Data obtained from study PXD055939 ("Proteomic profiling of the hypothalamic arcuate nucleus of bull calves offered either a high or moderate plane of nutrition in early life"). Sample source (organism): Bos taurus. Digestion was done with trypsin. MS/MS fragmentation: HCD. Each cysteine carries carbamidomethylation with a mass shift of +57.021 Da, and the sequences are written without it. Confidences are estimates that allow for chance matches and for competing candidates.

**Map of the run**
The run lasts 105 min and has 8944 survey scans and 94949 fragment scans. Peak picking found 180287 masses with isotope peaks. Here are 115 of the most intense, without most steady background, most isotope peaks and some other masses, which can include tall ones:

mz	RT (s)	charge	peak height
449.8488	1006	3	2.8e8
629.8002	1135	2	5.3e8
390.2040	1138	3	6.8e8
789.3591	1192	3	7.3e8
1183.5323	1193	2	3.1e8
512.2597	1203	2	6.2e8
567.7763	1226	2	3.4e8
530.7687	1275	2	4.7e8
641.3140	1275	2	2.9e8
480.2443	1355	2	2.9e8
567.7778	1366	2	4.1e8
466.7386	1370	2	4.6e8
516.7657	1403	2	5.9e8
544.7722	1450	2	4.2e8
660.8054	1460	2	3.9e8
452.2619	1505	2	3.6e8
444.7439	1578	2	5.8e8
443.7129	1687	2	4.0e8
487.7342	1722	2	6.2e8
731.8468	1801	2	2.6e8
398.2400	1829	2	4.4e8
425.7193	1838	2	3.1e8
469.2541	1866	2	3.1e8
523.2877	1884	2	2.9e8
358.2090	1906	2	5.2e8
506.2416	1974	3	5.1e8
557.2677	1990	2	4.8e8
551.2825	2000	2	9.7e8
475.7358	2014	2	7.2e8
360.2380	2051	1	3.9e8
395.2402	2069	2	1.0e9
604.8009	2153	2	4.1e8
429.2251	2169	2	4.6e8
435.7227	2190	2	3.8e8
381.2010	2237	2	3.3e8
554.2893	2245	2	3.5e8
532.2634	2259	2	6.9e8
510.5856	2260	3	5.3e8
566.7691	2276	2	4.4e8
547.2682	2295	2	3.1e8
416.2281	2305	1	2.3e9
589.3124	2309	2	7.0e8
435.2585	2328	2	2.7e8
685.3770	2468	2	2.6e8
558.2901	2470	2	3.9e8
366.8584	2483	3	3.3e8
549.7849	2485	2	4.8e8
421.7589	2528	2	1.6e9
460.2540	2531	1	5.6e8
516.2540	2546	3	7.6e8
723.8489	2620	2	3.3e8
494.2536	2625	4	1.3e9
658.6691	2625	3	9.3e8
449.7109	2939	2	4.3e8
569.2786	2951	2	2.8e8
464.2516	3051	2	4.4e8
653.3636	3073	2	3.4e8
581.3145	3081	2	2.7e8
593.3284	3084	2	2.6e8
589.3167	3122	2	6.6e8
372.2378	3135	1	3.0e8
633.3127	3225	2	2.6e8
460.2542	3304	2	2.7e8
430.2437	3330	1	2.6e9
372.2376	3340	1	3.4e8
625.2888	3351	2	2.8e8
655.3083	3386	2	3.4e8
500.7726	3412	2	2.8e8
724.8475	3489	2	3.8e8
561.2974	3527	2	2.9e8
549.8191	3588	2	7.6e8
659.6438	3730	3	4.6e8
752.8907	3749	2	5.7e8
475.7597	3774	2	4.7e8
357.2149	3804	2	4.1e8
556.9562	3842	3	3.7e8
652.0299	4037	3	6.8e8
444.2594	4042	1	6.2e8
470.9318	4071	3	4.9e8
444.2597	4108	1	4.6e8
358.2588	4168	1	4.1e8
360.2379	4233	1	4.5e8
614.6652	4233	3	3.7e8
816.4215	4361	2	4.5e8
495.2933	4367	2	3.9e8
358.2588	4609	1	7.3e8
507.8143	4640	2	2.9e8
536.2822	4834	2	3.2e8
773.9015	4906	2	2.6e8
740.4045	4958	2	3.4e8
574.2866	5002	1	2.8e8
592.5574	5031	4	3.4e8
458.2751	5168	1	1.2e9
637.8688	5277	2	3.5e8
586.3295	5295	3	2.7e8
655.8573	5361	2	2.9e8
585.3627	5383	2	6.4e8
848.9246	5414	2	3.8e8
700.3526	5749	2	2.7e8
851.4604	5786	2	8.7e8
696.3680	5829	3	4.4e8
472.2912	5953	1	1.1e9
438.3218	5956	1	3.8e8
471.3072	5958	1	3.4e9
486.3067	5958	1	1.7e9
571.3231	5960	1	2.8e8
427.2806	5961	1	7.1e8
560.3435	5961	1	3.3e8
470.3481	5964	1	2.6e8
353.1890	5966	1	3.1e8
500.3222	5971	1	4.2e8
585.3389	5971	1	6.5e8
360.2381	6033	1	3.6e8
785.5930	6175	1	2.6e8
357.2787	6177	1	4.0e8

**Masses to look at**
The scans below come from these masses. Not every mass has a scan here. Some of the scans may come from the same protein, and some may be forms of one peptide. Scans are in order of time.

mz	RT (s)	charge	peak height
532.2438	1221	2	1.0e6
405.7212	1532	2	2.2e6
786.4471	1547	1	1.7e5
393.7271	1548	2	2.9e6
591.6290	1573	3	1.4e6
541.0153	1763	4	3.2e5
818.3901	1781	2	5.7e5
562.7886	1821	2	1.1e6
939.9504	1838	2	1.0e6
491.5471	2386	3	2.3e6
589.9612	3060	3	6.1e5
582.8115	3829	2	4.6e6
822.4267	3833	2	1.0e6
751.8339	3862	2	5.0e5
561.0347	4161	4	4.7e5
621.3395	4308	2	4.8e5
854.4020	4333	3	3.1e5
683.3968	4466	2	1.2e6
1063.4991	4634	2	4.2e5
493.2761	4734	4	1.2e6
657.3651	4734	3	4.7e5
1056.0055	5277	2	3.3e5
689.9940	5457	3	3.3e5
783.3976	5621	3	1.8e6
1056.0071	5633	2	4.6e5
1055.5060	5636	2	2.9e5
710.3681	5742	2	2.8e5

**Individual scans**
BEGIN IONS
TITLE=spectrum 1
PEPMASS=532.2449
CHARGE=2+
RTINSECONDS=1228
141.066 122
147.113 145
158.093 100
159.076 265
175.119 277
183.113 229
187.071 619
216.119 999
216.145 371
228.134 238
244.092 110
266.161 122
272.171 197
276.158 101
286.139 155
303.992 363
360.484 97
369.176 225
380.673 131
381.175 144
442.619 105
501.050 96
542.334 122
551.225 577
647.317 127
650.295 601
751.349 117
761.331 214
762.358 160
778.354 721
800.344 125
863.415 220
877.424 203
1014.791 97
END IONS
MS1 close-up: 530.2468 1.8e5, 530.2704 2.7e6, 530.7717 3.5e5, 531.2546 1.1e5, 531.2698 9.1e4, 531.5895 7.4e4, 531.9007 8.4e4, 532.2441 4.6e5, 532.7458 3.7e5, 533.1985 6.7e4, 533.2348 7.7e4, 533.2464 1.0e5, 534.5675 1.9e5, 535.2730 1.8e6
Ions assigned: y1 +R (175.119) | y4 +CSE (551.225) | y5 +V (650.295) | y6 +Q (778.354) | y7 +V (877.424) | b2 +GE (187.071) | b3 +V (286.139) | y1-NH3 (158.093) | y6-NH3 (761.331) | y6-H2O^2 (380.673) | a2 (159.076) | int. VQ (228.134)
Ranking:
1. GEVQVCSER (99%)
Protein: V-set immunoregulatory receptor (VSIR, F6RQ31)

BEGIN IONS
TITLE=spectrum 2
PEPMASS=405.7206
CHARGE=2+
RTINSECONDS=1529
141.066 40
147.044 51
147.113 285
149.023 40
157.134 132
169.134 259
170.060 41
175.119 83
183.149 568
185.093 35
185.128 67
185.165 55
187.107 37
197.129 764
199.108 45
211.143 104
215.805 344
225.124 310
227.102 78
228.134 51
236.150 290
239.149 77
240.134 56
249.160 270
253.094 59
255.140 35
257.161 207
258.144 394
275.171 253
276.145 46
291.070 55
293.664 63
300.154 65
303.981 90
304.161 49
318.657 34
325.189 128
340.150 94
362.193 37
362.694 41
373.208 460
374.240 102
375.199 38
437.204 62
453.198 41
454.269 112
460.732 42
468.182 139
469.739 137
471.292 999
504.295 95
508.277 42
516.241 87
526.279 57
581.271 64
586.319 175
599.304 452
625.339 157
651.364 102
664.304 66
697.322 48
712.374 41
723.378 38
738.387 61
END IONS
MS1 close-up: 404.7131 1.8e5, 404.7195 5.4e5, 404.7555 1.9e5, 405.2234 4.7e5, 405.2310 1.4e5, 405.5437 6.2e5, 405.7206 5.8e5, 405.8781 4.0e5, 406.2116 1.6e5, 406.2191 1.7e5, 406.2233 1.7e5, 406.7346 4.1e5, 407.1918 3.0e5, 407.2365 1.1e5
Ions assigned: nothing assigned
Ranking: no peptide assigned

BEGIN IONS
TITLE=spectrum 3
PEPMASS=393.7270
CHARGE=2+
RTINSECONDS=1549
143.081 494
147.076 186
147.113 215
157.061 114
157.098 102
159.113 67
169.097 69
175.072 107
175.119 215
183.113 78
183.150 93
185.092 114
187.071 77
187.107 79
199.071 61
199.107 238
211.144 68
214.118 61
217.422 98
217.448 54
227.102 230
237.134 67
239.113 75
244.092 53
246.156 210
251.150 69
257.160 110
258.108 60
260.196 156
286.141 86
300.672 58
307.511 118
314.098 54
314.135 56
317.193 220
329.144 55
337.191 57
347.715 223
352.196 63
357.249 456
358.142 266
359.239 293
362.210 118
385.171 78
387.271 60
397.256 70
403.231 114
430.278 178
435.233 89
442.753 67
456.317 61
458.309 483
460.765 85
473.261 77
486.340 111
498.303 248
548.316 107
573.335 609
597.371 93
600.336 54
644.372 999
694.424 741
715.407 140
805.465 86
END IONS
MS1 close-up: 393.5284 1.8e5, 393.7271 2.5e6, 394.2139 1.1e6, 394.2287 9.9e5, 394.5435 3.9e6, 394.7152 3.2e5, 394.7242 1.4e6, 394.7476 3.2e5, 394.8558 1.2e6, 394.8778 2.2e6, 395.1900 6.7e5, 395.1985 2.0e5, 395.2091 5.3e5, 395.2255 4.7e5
Ions assigned: y1 +R (175.119) | y2 +A (246.156) | y3 +I (359.239) | y4 +V (458.309) | y5 +D (573.335) | y6 +A (644.372) | y7 +A (715.407) | b2 +AA (143.081) | b3 +A (214.118) | b4 +D (329.144) | int. AAD (258.108) | int. ADV (286.141)
Ranking:
1. AAADVIAR (99%)
Protein: Dihydropyrimidinase-related protein 4 (DPYSL4, A2VDS7)
Likely interfering peptide: SSSPEPVTHLK/3 at m/z 394.54, with y1 (147.113) | b2 (175.072) | y2 (260.196) | y3 (397.256) | y4 (498.303) | y5 (597.371) | y6 (694.424)

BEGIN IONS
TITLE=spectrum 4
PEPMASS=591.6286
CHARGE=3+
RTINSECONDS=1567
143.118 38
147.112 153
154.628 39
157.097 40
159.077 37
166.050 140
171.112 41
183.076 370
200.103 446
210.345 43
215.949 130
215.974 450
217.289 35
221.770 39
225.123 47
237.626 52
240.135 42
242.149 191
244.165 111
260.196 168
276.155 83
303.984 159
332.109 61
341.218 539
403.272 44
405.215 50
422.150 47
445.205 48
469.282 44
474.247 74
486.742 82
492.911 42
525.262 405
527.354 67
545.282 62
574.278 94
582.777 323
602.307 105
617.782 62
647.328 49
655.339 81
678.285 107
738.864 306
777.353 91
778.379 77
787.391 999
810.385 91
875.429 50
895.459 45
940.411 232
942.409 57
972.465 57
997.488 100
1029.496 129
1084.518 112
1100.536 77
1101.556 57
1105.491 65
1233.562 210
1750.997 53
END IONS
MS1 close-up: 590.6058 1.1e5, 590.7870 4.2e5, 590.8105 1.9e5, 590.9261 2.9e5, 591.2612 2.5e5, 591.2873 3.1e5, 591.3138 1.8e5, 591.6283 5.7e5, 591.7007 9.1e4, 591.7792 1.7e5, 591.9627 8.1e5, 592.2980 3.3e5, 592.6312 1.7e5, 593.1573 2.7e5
Ions assigned: y1 +K (147.112) | y2 +P (244.165) | y3 +P (341.218) | y3^2 (171.112) | y6 +GEQ (655.339) | y8 +GY (875.429) | y9^2 +P (486.742) | y10 +G (1029.496) | y11 +A (1100.536) | y15^2 (738.864) | y15^3 (492.911) | y16^2 +P (787.391) | y16^3 (525.262) | b2 +AQ (200.103) | y16-H2O^2 (778.379) | b2-NH3 (183.076) | int. PAA (240.135) | int. PPAAH (474.247) | int. PPAAHA (545.282)
Ranking:
1. AQPPAAHAGPGYGEQPPK (99%)
Protein: Caskin-1 (CASKIN1, F1MB71)

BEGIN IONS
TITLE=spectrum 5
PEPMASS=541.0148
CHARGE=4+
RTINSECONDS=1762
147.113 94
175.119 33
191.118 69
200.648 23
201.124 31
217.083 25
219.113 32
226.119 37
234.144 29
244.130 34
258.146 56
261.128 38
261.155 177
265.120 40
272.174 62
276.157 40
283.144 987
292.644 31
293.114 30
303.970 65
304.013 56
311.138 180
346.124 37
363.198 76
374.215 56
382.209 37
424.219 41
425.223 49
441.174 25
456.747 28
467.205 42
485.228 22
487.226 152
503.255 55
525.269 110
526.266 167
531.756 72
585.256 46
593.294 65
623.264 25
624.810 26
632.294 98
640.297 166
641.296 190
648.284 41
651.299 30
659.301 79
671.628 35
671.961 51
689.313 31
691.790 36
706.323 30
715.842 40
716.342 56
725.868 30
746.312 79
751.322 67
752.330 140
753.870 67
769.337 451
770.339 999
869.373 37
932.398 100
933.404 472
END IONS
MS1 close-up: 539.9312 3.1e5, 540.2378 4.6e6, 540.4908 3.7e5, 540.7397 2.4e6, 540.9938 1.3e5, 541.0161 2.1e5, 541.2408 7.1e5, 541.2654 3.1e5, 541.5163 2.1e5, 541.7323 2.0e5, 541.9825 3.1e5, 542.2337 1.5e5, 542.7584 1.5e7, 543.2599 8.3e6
Ions assigned: y1 +R (175.119) | y4 +GAA (374.215) | y5 +E (503.255) | y6 +E (632.294) | y15^2 (753.870) | b5 (487.226) | b6^2 +P (292.644) | b14^2 (659.301) | b15^2 +L (715.842) | b15^2 13C (716.342)
Ranking:
1. RGSGEPAGPADHGQLVEEGAAR (90%)
Protein: Caskin-1 (CASKIN1, F1MB71)
Likely interfering peptide: FYEDTYNK/2 at m/z 540.24, with y1 (147.113) | y2 (261.155) | b2 (311.138) | y3 (424.219) | y4 (525.269) | y5 (640.297) | y6 (769.337) | y7 (932.398)

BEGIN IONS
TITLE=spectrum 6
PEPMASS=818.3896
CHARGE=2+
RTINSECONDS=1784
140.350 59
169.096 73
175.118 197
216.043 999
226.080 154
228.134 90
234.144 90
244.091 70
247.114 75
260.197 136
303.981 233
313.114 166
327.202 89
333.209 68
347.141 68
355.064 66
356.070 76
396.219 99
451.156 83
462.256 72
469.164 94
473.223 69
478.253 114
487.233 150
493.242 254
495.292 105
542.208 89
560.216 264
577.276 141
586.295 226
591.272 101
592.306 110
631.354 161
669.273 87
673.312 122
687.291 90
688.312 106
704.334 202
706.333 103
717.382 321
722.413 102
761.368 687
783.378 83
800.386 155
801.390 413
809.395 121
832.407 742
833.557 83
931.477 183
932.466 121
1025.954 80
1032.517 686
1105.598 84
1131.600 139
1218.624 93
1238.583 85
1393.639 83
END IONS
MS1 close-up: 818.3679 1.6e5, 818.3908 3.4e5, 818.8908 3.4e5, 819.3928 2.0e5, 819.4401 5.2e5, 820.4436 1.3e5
Ions assigned: y4 (478.253) | y7 +GPE (761.368) | y8 +A (832.407) | y9 +V (931.477) | y10 +T (1032.517) | y11 +V (1131.600) | y12 +S (1218.624) | b2 +EN (244.091) | b2-H2O (226.080) | b3-H2O (313.114) | b7-H2O (687.291) | parent-H2O^2 (809.395) | int. VAG (228.134)
Ranking:
1. ENSSSVTVAGPETETK (99%)
Protein: UBAP1-MVB12-associated (UMA) domain containing 1 (UMAD1, A0AAA9T8C4)

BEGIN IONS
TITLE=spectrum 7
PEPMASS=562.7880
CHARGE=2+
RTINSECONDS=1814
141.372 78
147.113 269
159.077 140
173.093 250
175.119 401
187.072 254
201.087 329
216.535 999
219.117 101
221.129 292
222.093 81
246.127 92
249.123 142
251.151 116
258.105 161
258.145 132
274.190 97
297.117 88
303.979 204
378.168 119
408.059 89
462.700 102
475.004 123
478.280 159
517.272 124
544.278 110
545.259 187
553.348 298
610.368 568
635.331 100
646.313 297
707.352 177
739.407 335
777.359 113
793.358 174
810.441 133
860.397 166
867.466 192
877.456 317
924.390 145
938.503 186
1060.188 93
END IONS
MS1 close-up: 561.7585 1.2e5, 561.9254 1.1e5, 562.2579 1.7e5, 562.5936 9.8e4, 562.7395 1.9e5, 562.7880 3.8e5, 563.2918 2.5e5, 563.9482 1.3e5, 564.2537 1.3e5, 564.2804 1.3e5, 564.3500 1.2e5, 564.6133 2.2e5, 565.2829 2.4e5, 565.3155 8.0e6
Ions assigned: y1 +R (175.119) | y5 (553.348) | y6 +G (610.368) | y7 +E (739.407) | y8 +A (810.441) | y9 +G (867.466) | y10 +A (938.503) | b2 +GE (187.072) | b3 +A (258.105) | b4-H2O (297.117) | a2 (159.077)
Ranking:
1. GEAGAEGPPLAR (99%)
Protein: Caskin-1 (CASKIN1, F1MB71)

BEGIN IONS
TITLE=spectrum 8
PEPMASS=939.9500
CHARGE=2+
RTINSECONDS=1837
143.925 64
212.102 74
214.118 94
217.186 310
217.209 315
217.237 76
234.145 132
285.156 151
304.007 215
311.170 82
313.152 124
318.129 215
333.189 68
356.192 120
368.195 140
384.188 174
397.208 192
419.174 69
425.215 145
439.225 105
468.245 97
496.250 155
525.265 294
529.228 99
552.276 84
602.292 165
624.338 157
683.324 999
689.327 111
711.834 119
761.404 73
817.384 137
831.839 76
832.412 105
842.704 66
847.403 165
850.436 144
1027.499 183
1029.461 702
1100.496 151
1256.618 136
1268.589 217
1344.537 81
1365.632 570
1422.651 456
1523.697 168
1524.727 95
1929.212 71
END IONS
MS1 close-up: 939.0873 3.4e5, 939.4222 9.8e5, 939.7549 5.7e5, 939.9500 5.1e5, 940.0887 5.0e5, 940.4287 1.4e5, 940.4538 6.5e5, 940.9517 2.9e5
Ions assigned: y3 +SAR (333.189) | y6 +PGD (602.292) | y7 +S (689.327) | y9 +GA (817.384) | y11 +PD (1029.461) | y12 +A (1100.496) | y14 +PA (1268.589) | y15 +P (1365.632) | y15^2 (683.324) | y16 +G (1422.651) | y16^2 (711.834) | y17 +T (1523.697) | b3 +AAA (214.118) | b4 +A (285.156) | b5 +A (356.192) | b11 (850.436) | b6-H2O (439.225) | b7-H2O (496.250) | b10-H2O (761.404) | int. GASP (313.152)
Ranking:
1. AAAAATGPPAAPDGASPGDSAR (99%)
Protein: Caskin-1 (CASKIN1, F1MB71)

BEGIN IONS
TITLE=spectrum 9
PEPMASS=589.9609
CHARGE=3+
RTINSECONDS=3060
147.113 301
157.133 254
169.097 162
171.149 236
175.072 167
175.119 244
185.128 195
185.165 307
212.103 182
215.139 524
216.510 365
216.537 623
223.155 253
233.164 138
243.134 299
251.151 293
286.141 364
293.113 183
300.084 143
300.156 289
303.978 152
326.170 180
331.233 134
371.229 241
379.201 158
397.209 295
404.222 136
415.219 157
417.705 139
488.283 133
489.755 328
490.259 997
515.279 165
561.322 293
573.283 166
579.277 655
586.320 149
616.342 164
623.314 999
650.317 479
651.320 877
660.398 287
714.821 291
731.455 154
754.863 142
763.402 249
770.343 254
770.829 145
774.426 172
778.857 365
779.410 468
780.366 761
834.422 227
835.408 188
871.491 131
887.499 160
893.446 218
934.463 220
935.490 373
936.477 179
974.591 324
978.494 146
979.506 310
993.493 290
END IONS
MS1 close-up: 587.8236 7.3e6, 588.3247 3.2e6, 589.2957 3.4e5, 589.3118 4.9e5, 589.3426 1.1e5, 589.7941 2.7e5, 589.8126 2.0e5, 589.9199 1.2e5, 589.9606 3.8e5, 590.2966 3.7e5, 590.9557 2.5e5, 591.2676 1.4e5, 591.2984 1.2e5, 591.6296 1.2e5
Ions assigned: y1 +K (147.113) | y5 (561.322) | y6 +V (660.398) | y7 +N (774.426) | y8 +C (934.463) | y10^2 +PN (573.283) | b2 +HI (251.151) | b6 (623.314) | b8 +PN (834.422) | b8^2 (417.705) | y7-NH3^2 (379.201) | a2 (223.155)
Ranking:
1. HIGSIDPNCNVSEVVK (90%)
Protein: Protein-serine/threonine kinase (PDK2, Q29RH8)
Likely interfering peptide: LADVYQAELR/2 at m/z 589.32, with y1 (175.119) | b2 (185.128) | b3 (300.156) | y4 (488.283) | y5 (616.342) | y8 (993.493)

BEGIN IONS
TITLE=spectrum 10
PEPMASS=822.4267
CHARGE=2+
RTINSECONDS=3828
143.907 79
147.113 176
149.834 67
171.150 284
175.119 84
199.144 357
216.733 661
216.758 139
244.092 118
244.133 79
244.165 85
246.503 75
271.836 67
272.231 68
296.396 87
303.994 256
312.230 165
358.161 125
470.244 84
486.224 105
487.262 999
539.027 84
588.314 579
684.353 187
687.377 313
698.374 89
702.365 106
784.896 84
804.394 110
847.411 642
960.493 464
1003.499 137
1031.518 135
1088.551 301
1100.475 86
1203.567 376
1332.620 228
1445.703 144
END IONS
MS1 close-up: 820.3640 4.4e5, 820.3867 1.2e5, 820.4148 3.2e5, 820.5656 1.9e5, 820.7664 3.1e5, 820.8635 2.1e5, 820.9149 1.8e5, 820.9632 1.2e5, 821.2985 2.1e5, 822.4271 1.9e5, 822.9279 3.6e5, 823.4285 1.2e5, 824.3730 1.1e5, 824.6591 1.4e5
Ions assigned: y1 +R (175.119) | y5 (487.262) | y6 +T (588.314) | y7 +V (687.377) | y8 +C (847.411) | y9 +L (960.493) | y10 +A (1031.518) | y11 +G (1088.551) | y12 +D (1203.567) | y13 +E (1332.620) | y14 +L (1445.703) | b2 +VV (199.144) | b3 +L (312.230) | b7 (684.353) | a2 (171.150) | int. DGA (244.092) | int. LED (358.161)
Ranking:
1. VVLEDGALCVTPGTGR (99%)
Protein: Dihydropyrimidinase-related protein 4 (DPYSL4, A2VDS7)

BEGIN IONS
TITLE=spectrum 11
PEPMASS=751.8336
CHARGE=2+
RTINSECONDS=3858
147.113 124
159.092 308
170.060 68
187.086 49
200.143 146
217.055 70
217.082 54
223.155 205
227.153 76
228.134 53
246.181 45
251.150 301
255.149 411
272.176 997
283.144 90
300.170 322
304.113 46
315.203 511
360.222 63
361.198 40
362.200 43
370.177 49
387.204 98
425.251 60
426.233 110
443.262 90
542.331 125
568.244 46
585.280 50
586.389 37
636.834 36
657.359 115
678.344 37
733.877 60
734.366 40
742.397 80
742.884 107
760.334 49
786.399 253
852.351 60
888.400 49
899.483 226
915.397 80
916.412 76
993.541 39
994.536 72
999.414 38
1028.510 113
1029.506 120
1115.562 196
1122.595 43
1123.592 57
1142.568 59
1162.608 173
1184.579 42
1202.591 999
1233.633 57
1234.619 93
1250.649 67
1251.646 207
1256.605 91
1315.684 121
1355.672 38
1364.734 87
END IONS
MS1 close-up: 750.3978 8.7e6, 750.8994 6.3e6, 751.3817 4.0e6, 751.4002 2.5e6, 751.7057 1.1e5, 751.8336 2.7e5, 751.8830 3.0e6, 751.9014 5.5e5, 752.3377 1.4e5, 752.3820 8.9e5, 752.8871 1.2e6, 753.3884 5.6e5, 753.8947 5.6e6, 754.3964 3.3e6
Ions assigned: y1 +K (147.113) | y8 (852.351) | y9 +F (999.414)
Ranking:
1. QFLDFGSSNACEK (45%)
2. something else (55%)
Protein: Protein-serine/threonine kinase (PDK2, Q29RH8), if the peptide is right

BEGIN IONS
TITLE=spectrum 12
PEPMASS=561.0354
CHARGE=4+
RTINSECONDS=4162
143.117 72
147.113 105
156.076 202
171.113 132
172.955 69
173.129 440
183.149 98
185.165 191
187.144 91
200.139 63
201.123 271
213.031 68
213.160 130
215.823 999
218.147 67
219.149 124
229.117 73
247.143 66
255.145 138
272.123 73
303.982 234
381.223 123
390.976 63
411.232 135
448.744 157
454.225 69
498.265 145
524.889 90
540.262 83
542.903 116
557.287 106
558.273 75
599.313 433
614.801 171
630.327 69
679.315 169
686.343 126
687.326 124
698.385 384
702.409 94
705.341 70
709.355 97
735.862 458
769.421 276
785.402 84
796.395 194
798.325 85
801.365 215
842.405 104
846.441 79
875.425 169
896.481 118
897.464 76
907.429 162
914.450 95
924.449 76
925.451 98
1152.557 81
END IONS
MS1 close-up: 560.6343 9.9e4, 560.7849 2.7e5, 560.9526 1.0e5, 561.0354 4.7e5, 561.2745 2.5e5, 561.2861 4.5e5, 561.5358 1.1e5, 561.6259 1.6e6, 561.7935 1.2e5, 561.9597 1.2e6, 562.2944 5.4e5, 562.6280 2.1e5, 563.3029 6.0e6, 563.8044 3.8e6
Ions assigned: y1 +K (147.113) | y3 +PH (381.223) | y4^2 +Q (255.145) | y6 +AE (709.355) | y7 +S (796.395) | y8 +Q (924.449) | b2 +LG (171.113) | b7 (769.421) | y8-NH3 (907.429) | a2 (143.117) | y8 13C (925.451)
Ranking:
1. LGVDLDRWM(+15.99)TIQSAEQPHK at M+1 (85%)
2. something else (15%)
Protein: NADH dehydrogenase [ubiquinone] iron-sulfur protein 5 (NDUFS5, Q02379)

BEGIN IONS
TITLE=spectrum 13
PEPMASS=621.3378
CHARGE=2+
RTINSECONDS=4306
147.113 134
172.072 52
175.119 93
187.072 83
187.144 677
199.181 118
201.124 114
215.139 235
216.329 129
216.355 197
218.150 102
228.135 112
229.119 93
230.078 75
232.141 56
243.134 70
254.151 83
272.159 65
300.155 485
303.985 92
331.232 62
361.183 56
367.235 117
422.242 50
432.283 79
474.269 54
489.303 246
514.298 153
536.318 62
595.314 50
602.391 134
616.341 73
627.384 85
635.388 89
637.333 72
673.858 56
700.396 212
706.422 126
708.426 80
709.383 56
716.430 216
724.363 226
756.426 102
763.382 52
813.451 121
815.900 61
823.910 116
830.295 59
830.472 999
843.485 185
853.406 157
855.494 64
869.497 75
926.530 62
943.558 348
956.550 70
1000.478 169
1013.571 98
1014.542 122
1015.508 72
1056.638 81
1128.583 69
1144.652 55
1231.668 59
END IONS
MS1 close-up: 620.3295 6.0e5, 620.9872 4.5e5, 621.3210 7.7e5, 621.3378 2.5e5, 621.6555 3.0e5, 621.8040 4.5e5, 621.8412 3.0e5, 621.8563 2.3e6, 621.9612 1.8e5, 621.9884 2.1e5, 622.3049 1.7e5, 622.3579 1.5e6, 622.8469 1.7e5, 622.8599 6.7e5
Ions assigned: y1 +R (175.119) | y4 +PLE (514.298) | y5 +I (627.384) | y6 +E (756.426) | y7 +L (869.497) | y8 +S (956.550) | y9 +G (1013.571) | y10 +D (1128.583) | b2 +ID (229.119) | a2 (201.124)
Ranking:
1. IDGSLEIPLER (90%)
Protein: Integrator complex subunit 13 (INTS13, A0A3Q1M7G4)
Likely interfering peptide: ADLINNLGTIAK/2 at m/z 621.86, with y1 (147.113) | b2 (187.072) | y2 (218.150) | b3 (300.155) | y3 (331.232) | y4 (432.283) | y5 (489.303) | y6 (602.391) | y7 (716.430) | y8 (830.472) | y9 (943.558) | y10 (1056.638)

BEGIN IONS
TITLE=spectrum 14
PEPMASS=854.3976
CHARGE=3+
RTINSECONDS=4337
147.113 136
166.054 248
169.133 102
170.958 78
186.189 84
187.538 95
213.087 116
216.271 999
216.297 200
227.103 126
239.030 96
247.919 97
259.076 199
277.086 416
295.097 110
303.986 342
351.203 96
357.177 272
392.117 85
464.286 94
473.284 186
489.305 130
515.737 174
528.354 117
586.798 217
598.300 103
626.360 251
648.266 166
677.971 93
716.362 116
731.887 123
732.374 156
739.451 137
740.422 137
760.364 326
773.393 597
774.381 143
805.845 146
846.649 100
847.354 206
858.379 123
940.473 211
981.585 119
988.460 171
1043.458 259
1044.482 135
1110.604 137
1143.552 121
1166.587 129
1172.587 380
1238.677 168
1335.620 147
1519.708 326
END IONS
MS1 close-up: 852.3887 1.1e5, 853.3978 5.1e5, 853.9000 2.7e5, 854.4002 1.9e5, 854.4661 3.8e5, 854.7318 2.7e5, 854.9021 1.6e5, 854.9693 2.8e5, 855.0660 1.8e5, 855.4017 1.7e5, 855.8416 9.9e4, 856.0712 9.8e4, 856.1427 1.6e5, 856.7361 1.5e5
Ions assigned: nothing assigned
Ranking: not identified

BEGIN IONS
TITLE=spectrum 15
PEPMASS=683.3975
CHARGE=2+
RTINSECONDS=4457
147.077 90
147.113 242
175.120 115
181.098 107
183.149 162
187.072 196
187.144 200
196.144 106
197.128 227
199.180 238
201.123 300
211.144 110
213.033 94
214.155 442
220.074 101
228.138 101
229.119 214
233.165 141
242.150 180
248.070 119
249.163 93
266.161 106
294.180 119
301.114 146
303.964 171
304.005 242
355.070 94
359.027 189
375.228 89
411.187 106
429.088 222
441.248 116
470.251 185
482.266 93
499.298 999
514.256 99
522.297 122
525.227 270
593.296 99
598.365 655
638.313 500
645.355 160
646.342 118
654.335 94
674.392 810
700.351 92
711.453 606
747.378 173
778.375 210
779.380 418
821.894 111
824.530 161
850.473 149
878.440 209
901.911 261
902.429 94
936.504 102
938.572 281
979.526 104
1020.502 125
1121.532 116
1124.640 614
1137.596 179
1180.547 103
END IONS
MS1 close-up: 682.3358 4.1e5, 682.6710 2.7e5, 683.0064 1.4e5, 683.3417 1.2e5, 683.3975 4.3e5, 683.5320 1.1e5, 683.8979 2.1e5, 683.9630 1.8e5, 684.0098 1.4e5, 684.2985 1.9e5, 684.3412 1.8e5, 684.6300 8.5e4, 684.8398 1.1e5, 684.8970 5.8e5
Ions assigned: y1 +R (175.120) | y5 (499.298) | y6 +V (598.365) | y7 +I (711.453) | y8 +L (824.530) | y9 +N (938.572) | y11 +GE (1124.640) | b2 +QI (242.150) | y5-NH3 (482.266) | b4-NH3 (411.187) | b5-NH3 (525.227) | b6-NH3 (638.313) | b8-NH3 (850.473) | a2 (214.155) | parent-H2O^2 (674.392) | int. GE (187.072) | int. VP (197.128) | int. GEN (301.114)
Ranking:
1. QIGENLIVPGGIR (99%)
Protein: Dihydropyrimidinase-related protein 4 (DPYSL4, A2VDS7)

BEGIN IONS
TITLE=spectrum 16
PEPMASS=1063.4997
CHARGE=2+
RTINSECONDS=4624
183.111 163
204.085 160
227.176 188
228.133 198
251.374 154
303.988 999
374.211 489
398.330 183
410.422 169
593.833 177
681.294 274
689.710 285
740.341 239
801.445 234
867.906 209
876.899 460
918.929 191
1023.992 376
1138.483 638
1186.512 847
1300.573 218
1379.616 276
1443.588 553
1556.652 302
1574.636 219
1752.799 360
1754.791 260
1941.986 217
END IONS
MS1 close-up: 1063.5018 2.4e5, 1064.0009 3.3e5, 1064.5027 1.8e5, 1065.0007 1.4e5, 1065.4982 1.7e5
Ions assigned: y6 (740.341) | y10 (1138.483) | y13 +GM(+15.99)T (1443.588) | y16 +PVL (1752.799) | y16^2 (876.899) | b2 +LL (227.176) | b3 +M(+15.99) (374.211)
Ranking:
1. LLM(+15.99)PVLGM(+15.99)TPADDFCQGTK (90%)
Protein: Dihydropyrimidinase-related protein 4 (DPYSL4, A2VDS7)

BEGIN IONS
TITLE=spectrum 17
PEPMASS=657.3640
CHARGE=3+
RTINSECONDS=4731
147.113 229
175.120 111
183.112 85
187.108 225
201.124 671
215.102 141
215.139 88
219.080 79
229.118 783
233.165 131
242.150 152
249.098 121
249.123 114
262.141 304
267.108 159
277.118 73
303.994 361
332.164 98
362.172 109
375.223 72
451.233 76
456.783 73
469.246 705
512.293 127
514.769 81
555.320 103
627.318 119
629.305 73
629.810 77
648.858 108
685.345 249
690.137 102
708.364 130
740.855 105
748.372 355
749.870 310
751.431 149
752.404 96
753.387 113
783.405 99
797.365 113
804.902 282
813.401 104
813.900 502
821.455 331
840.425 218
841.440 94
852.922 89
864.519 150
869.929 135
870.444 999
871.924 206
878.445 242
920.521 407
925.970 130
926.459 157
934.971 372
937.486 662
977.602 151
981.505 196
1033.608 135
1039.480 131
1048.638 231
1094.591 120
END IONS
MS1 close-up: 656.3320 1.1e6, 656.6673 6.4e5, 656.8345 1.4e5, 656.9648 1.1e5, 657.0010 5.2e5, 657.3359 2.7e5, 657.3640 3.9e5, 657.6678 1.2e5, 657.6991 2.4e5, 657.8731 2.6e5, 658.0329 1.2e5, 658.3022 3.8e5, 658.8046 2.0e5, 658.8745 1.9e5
Ions assigned: y1 +R (175.120) | y4 +VHT (512.293) | y5 +D (627.318) | y7 +GV (783.405) | y8 +G (840.425) | y9 +P (937.486) | y9^2 (469.246) | b2 +TI (215.139) | b7 (708.364) | b8 +L (821.455) | b9 +V (920.521) | b10 +L (1033.608) | int. VDVH (451.233)
Ranking:
1. TIDAHGLLVLPGGVDVHTR (99%)
Protein: Dihydropyrimidinase-related protein 4 (DPYSL4, A2VDS7)

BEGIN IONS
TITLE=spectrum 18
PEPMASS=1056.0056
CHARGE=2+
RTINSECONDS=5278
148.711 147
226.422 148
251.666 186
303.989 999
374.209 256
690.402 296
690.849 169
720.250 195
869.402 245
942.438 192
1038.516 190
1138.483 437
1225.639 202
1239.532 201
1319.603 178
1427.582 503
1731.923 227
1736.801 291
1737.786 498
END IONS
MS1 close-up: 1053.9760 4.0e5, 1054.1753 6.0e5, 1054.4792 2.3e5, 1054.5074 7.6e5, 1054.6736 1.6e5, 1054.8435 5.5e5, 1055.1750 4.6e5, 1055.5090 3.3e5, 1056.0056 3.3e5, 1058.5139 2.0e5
Ions assigned: y10 (1138.483) | y11 +T (1239.532) | y13 +GM (1427.582) | y16 +PVL (1736.801) | y17^2 +M(+15.99) (942.438) | b3 +LLM(+15.99) (374.209)
Ranking:
1. LLM(+15.99)PVLGMTPADDFCQGTK at M+1 (90%)
Protein: Dihydropyrimidinase-related protein 4 (DPYSL4, A2VDS7)

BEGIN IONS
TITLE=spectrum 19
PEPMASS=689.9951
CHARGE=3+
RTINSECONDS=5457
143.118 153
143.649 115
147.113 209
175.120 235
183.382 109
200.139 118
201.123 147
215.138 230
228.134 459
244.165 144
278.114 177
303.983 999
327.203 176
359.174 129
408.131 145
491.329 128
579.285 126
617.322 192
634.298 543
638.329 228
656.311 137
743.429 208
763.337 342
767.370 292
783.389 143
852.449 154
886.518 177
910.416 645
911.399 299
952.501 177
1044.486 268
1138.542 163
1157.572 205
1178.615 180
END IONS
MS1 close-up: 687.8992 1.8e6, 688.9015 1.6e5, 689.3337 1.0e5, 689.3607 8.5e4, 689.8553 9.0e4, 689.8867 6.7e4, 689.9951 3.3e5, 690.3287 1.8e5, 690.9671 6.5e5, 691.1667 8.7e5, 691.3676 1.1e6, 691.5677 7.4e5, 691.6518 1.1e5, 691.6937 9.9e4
Ions assigned: y1 +R (175.120) | y5 (634.298) | y6 +E (763.337) | y7 +F (910.416) | b6 (638.329) | b7 +E (767.370) | b9 +YN (1044.486) | b10 +I (1157.572) | b10^2 (579.285) | int. LNV (327.203)
Ranking:
1. SHSLNVEYNIFEGLECR at M+1 (90%)
Protein: Dihydropyrimidinase-related protein 4 (DPYSL4, A2VDS7)

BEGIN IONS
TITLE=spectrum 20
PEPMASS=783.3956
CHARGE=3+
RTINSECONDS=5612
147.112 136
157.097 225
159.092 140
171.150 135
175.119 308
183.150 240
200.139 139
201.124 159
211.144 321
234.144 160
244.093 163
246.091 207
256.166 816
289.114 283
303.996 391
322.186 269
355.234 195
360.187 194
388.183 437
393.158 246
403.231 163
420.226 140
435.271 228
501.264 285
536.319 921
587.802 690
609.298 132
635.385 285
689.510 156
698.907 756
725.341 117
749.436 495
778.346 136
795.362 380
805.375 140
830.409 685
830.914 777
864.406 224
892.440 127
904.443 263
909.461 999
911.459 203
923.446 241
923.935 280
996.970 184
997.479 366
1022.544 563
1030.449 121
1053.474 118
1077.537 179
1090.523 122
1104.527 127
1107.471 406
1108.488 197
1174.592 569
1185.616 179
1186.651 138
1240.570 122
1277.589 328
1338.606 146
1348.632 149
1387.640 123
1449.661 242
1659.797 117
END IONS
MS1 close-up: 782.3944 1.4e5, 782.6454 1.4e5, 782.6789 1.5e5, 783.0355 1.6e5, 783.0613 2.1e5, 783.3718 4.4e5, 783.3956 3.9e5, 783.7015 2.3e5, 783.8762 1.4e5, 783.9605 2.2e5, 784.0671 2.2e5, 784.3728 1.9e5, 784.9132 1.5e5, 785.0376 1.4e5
Ions assigned: y1 +K (147.112) | y2 +S (234.144) | y3 +W (420.226) | y7 (864.406) | y10 +GAD (1107.471) | y12 +GL (1277.589) | y13 +A (1348.632) | y14 +T (1449.661) | y14^2 (725.341) | y16 +PI (1659.797) | y16^2 (830.409) | y18^2 +GE (923.446) | y19^2 +F (996.970) | b2 +GV (157.097) | b3 +V (256.166) | b4 +V (355.234) | int. GAD (244.093) | int. VVFG (403.231) | immonium W (159.092) | y16^2 13C (830.914) | y19^2 13C (997.479)
Ranking:
1. GVVVFGEPITAGLGADGSHYWSK at M+1 (99%)
Protein: Dihydropyrimidinase-related protein 4 (DPYSL4, A2VDS7)

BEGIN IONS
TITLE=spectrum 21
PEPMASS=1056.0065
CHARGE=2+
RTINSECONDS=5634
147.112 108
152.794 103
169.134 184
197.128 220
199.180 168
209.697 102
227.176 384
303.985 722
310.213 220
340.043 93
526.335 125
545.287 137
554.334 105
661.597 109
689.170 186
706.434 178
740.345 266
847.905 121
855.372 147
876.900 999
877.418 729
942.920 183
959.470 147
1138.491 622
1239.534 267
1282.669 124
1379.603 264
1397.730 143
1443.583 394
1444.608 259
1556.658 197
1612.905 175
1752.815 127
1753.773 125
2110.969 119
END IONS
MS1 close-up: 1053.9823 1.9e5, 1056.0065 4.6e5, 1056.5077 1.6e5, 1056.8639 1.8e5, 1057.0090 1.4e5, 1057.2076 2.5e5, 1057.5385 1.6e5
Ions assigned: y1 +K (147.112) | y6 (740.345) | y7 +D (855.372) | y10 +PAD (1138.491) | y11 +T (1239.534) | y13 +GM(+15.99) (1443.583) | y14 +L (1556.658) | y16 +PV (1752.815) | y16^2 (876.900) | b2 +LL (227.176) | b5 +MPV (554.334) | b7-H2O (706.434) | a2 (199.180) | int. PV-CO (169.134) | int. PV (197.128) | int. PVL (310.213)
Ranking:
1. LLMPVLGM(+15.99)TPADDFCQGTK at M+1 (99%)
Protein: Dihydropyrimidinase-related protein 4 (DPYSL4, A2VDS7)

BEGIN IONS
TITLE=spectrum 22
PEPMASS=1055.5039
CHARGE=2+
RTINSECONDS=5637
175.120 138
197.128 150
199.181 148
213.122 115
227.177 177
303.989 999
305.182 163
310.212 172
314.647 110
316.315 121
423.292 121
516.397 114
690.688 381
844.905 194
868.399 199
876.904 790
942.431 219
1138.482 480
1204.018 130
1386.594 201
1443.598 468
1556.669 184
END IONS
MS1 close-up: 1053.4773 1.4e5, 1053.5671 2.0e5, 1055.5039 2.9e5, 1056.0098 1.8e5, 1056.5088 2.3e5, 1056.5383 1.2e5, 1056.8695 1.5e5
Against scan 16, the neutral mass is about 15.99 Da lighter. Shared peaks include scan 16's b2, y10, y13 and y16^2.
Ions assigned: y3 +GTK (305.182) | y10 (1138.482) | y13 +GM(+15.99)T (1443.598) | y14 +L (1556.669) | y16^2 +PV (876.904) | y17^2 +M (942.431) | b2 +LL (227.177) | y16-CH4SO^2 (844.905) | y16-NH3^2 (868.399) | a2 (199.181) | int. PV (197.128) | int. PVL (310.212)
Ranking:
1. LLMPVLGM(+15.99)TPADDFCQGTK (90%)
Protein: Dihydropyrimidinase-related protein 4 (DPYSL4, A2VDS7)

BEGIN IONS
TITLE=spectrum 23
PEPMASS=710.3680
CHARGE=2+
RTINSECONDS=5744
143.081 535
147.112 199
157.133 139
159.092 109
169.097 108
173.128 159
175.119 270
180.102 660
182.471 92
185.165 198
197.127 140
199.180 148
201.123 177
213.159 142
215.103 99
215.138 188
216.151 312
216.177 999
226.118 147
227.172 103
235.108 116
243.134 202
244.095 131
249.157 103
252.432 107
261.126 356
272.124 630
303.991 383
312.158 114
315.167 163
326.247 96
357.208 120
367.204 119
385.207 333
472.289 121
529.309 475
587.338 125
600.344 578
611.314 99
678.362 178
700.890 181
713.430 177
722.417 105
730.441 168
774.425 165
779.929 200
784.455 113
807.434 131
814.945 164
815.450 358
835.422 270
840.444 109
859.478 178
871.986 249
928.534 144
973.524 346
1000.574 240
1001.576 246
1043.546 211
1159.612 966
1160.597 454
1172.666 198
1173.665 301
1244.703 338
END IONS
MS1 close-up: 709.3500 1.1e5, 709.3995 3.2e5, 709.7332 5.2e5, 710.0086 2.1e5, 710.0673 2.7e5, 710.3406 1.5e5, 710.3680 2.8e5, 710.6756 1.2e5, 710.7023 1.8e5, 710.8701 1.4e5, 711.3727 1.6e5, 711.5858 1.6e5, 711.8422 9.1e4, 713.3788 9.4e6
Ions assigned: y1 +R (175.119) | y6 (730.441) | y7 +E (859.478) | y8 +N (973.524) | y9 +W (1159.612) | b2 +IM(+15.99) (261.126) | y5-NH3 (600.344) | y6-NH3 (713.430) | y6-NH3^2 (357.208) | b2-CH4SO (197.127) | parent-CH4SO^2 (678.362) | immonium W (159.092)
Ranking:
1. IM(+15.99)WNELETLVR (75%)
2. something else (25%)
Protein: Integrator complex subunit 13 (INTS13, A0A3Q1M7G4), if the peptide is right

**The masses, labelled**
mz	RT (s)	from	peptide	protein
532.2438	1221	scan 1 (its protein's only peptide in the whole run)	GEVQVCSER	VSIR (rests on one peptide)
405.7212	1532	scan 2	unknown	-
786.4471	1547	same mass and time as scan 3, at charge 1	AAADVIAR	DPYSL4
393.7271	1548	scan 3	AAADVIAR	DPYSL4
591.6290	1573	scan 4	AQPPAAHAGPGYGEQPPK	CASKIN1
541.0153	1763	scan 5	RGSGEPAGPADHGQLVEEGAAR	CASKIN1
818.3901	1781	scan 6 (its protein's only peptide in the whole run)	ENSSSVTVAGPETETK	UMAD1 (rests on one peptide)
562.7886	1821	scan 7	GEAGAEGPPLAR	CASKIN1
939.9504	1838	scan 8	AAAAATGPPAAPDGASPGDSAR	CASKIN1
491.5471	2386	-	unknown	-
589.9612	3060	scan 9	HIGSIDPNCNVSEVVK	PDK2
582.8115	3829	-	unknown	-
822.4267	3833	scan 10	VVLEDGALCVTPGTGR	DPYSL4
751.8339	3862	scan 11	QFLDFGSSNACEK (only a guess)	PDK2, if the peptide is right
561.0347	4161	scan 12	LGVDLDRWM(+15.99)TIQSAEQPHK at M+1	NDUFS5
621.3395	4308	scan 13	IDGSLEIPLER	INTS13
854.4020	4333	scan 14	unknown	-
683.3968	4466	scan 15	QIGENLIVPGGIR	DPYSL4
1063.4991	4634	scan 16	LLM(+15.99)PVLGM(+15.99)TPADDFCQGTK	DPYSL4
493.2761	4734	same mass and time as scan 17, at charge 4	TIDAHGLLVLPGGVDVHTR	DPYSL4
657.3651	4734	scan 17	TIDAHGLLVLPGGVDVHTR	DPYSL4
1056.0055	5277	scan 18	LLM(+15.99)PVLGMTPADDFCQGTK at M+1	DPYSL4
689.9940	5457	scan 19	SHSLNVEYNIFEGLECR at M+1	DPYSL4
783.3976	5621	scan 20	GVVVFGEPITAGLGADGSHYWSK at M+1	DPYSL4
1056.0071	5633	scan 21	LLMPVLGM(+15.99)TPADDFCQGTK at M+1	DPYSL4
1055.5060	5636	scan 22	LLMPVLGM(+15.99)TPADDFCQGTK	DPYSL4
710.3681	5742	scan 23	IM(+15.99)WNELETLVR (uncertain)	INTS13, if the peptide is right

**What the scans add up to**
- Scans 3, 10, 15, 16, 17, 18, 19, 20, 21 and 22: 7 peptides of Dihydropyrimidinase-related protein 4 (DPYSL4, A2VDS7). These scans cover residues 44-94, 259-266, 271-293, 424-440 and 452-467 of its 572 residues.
- Scans 4, 5, 7 and 8: 4 peptides of Caskin-1 (CASKIN1, F1MB71). These scans cover residues 446-463, 1088-1109, 1118-1129 and 1361-1382 of its 1443 residues.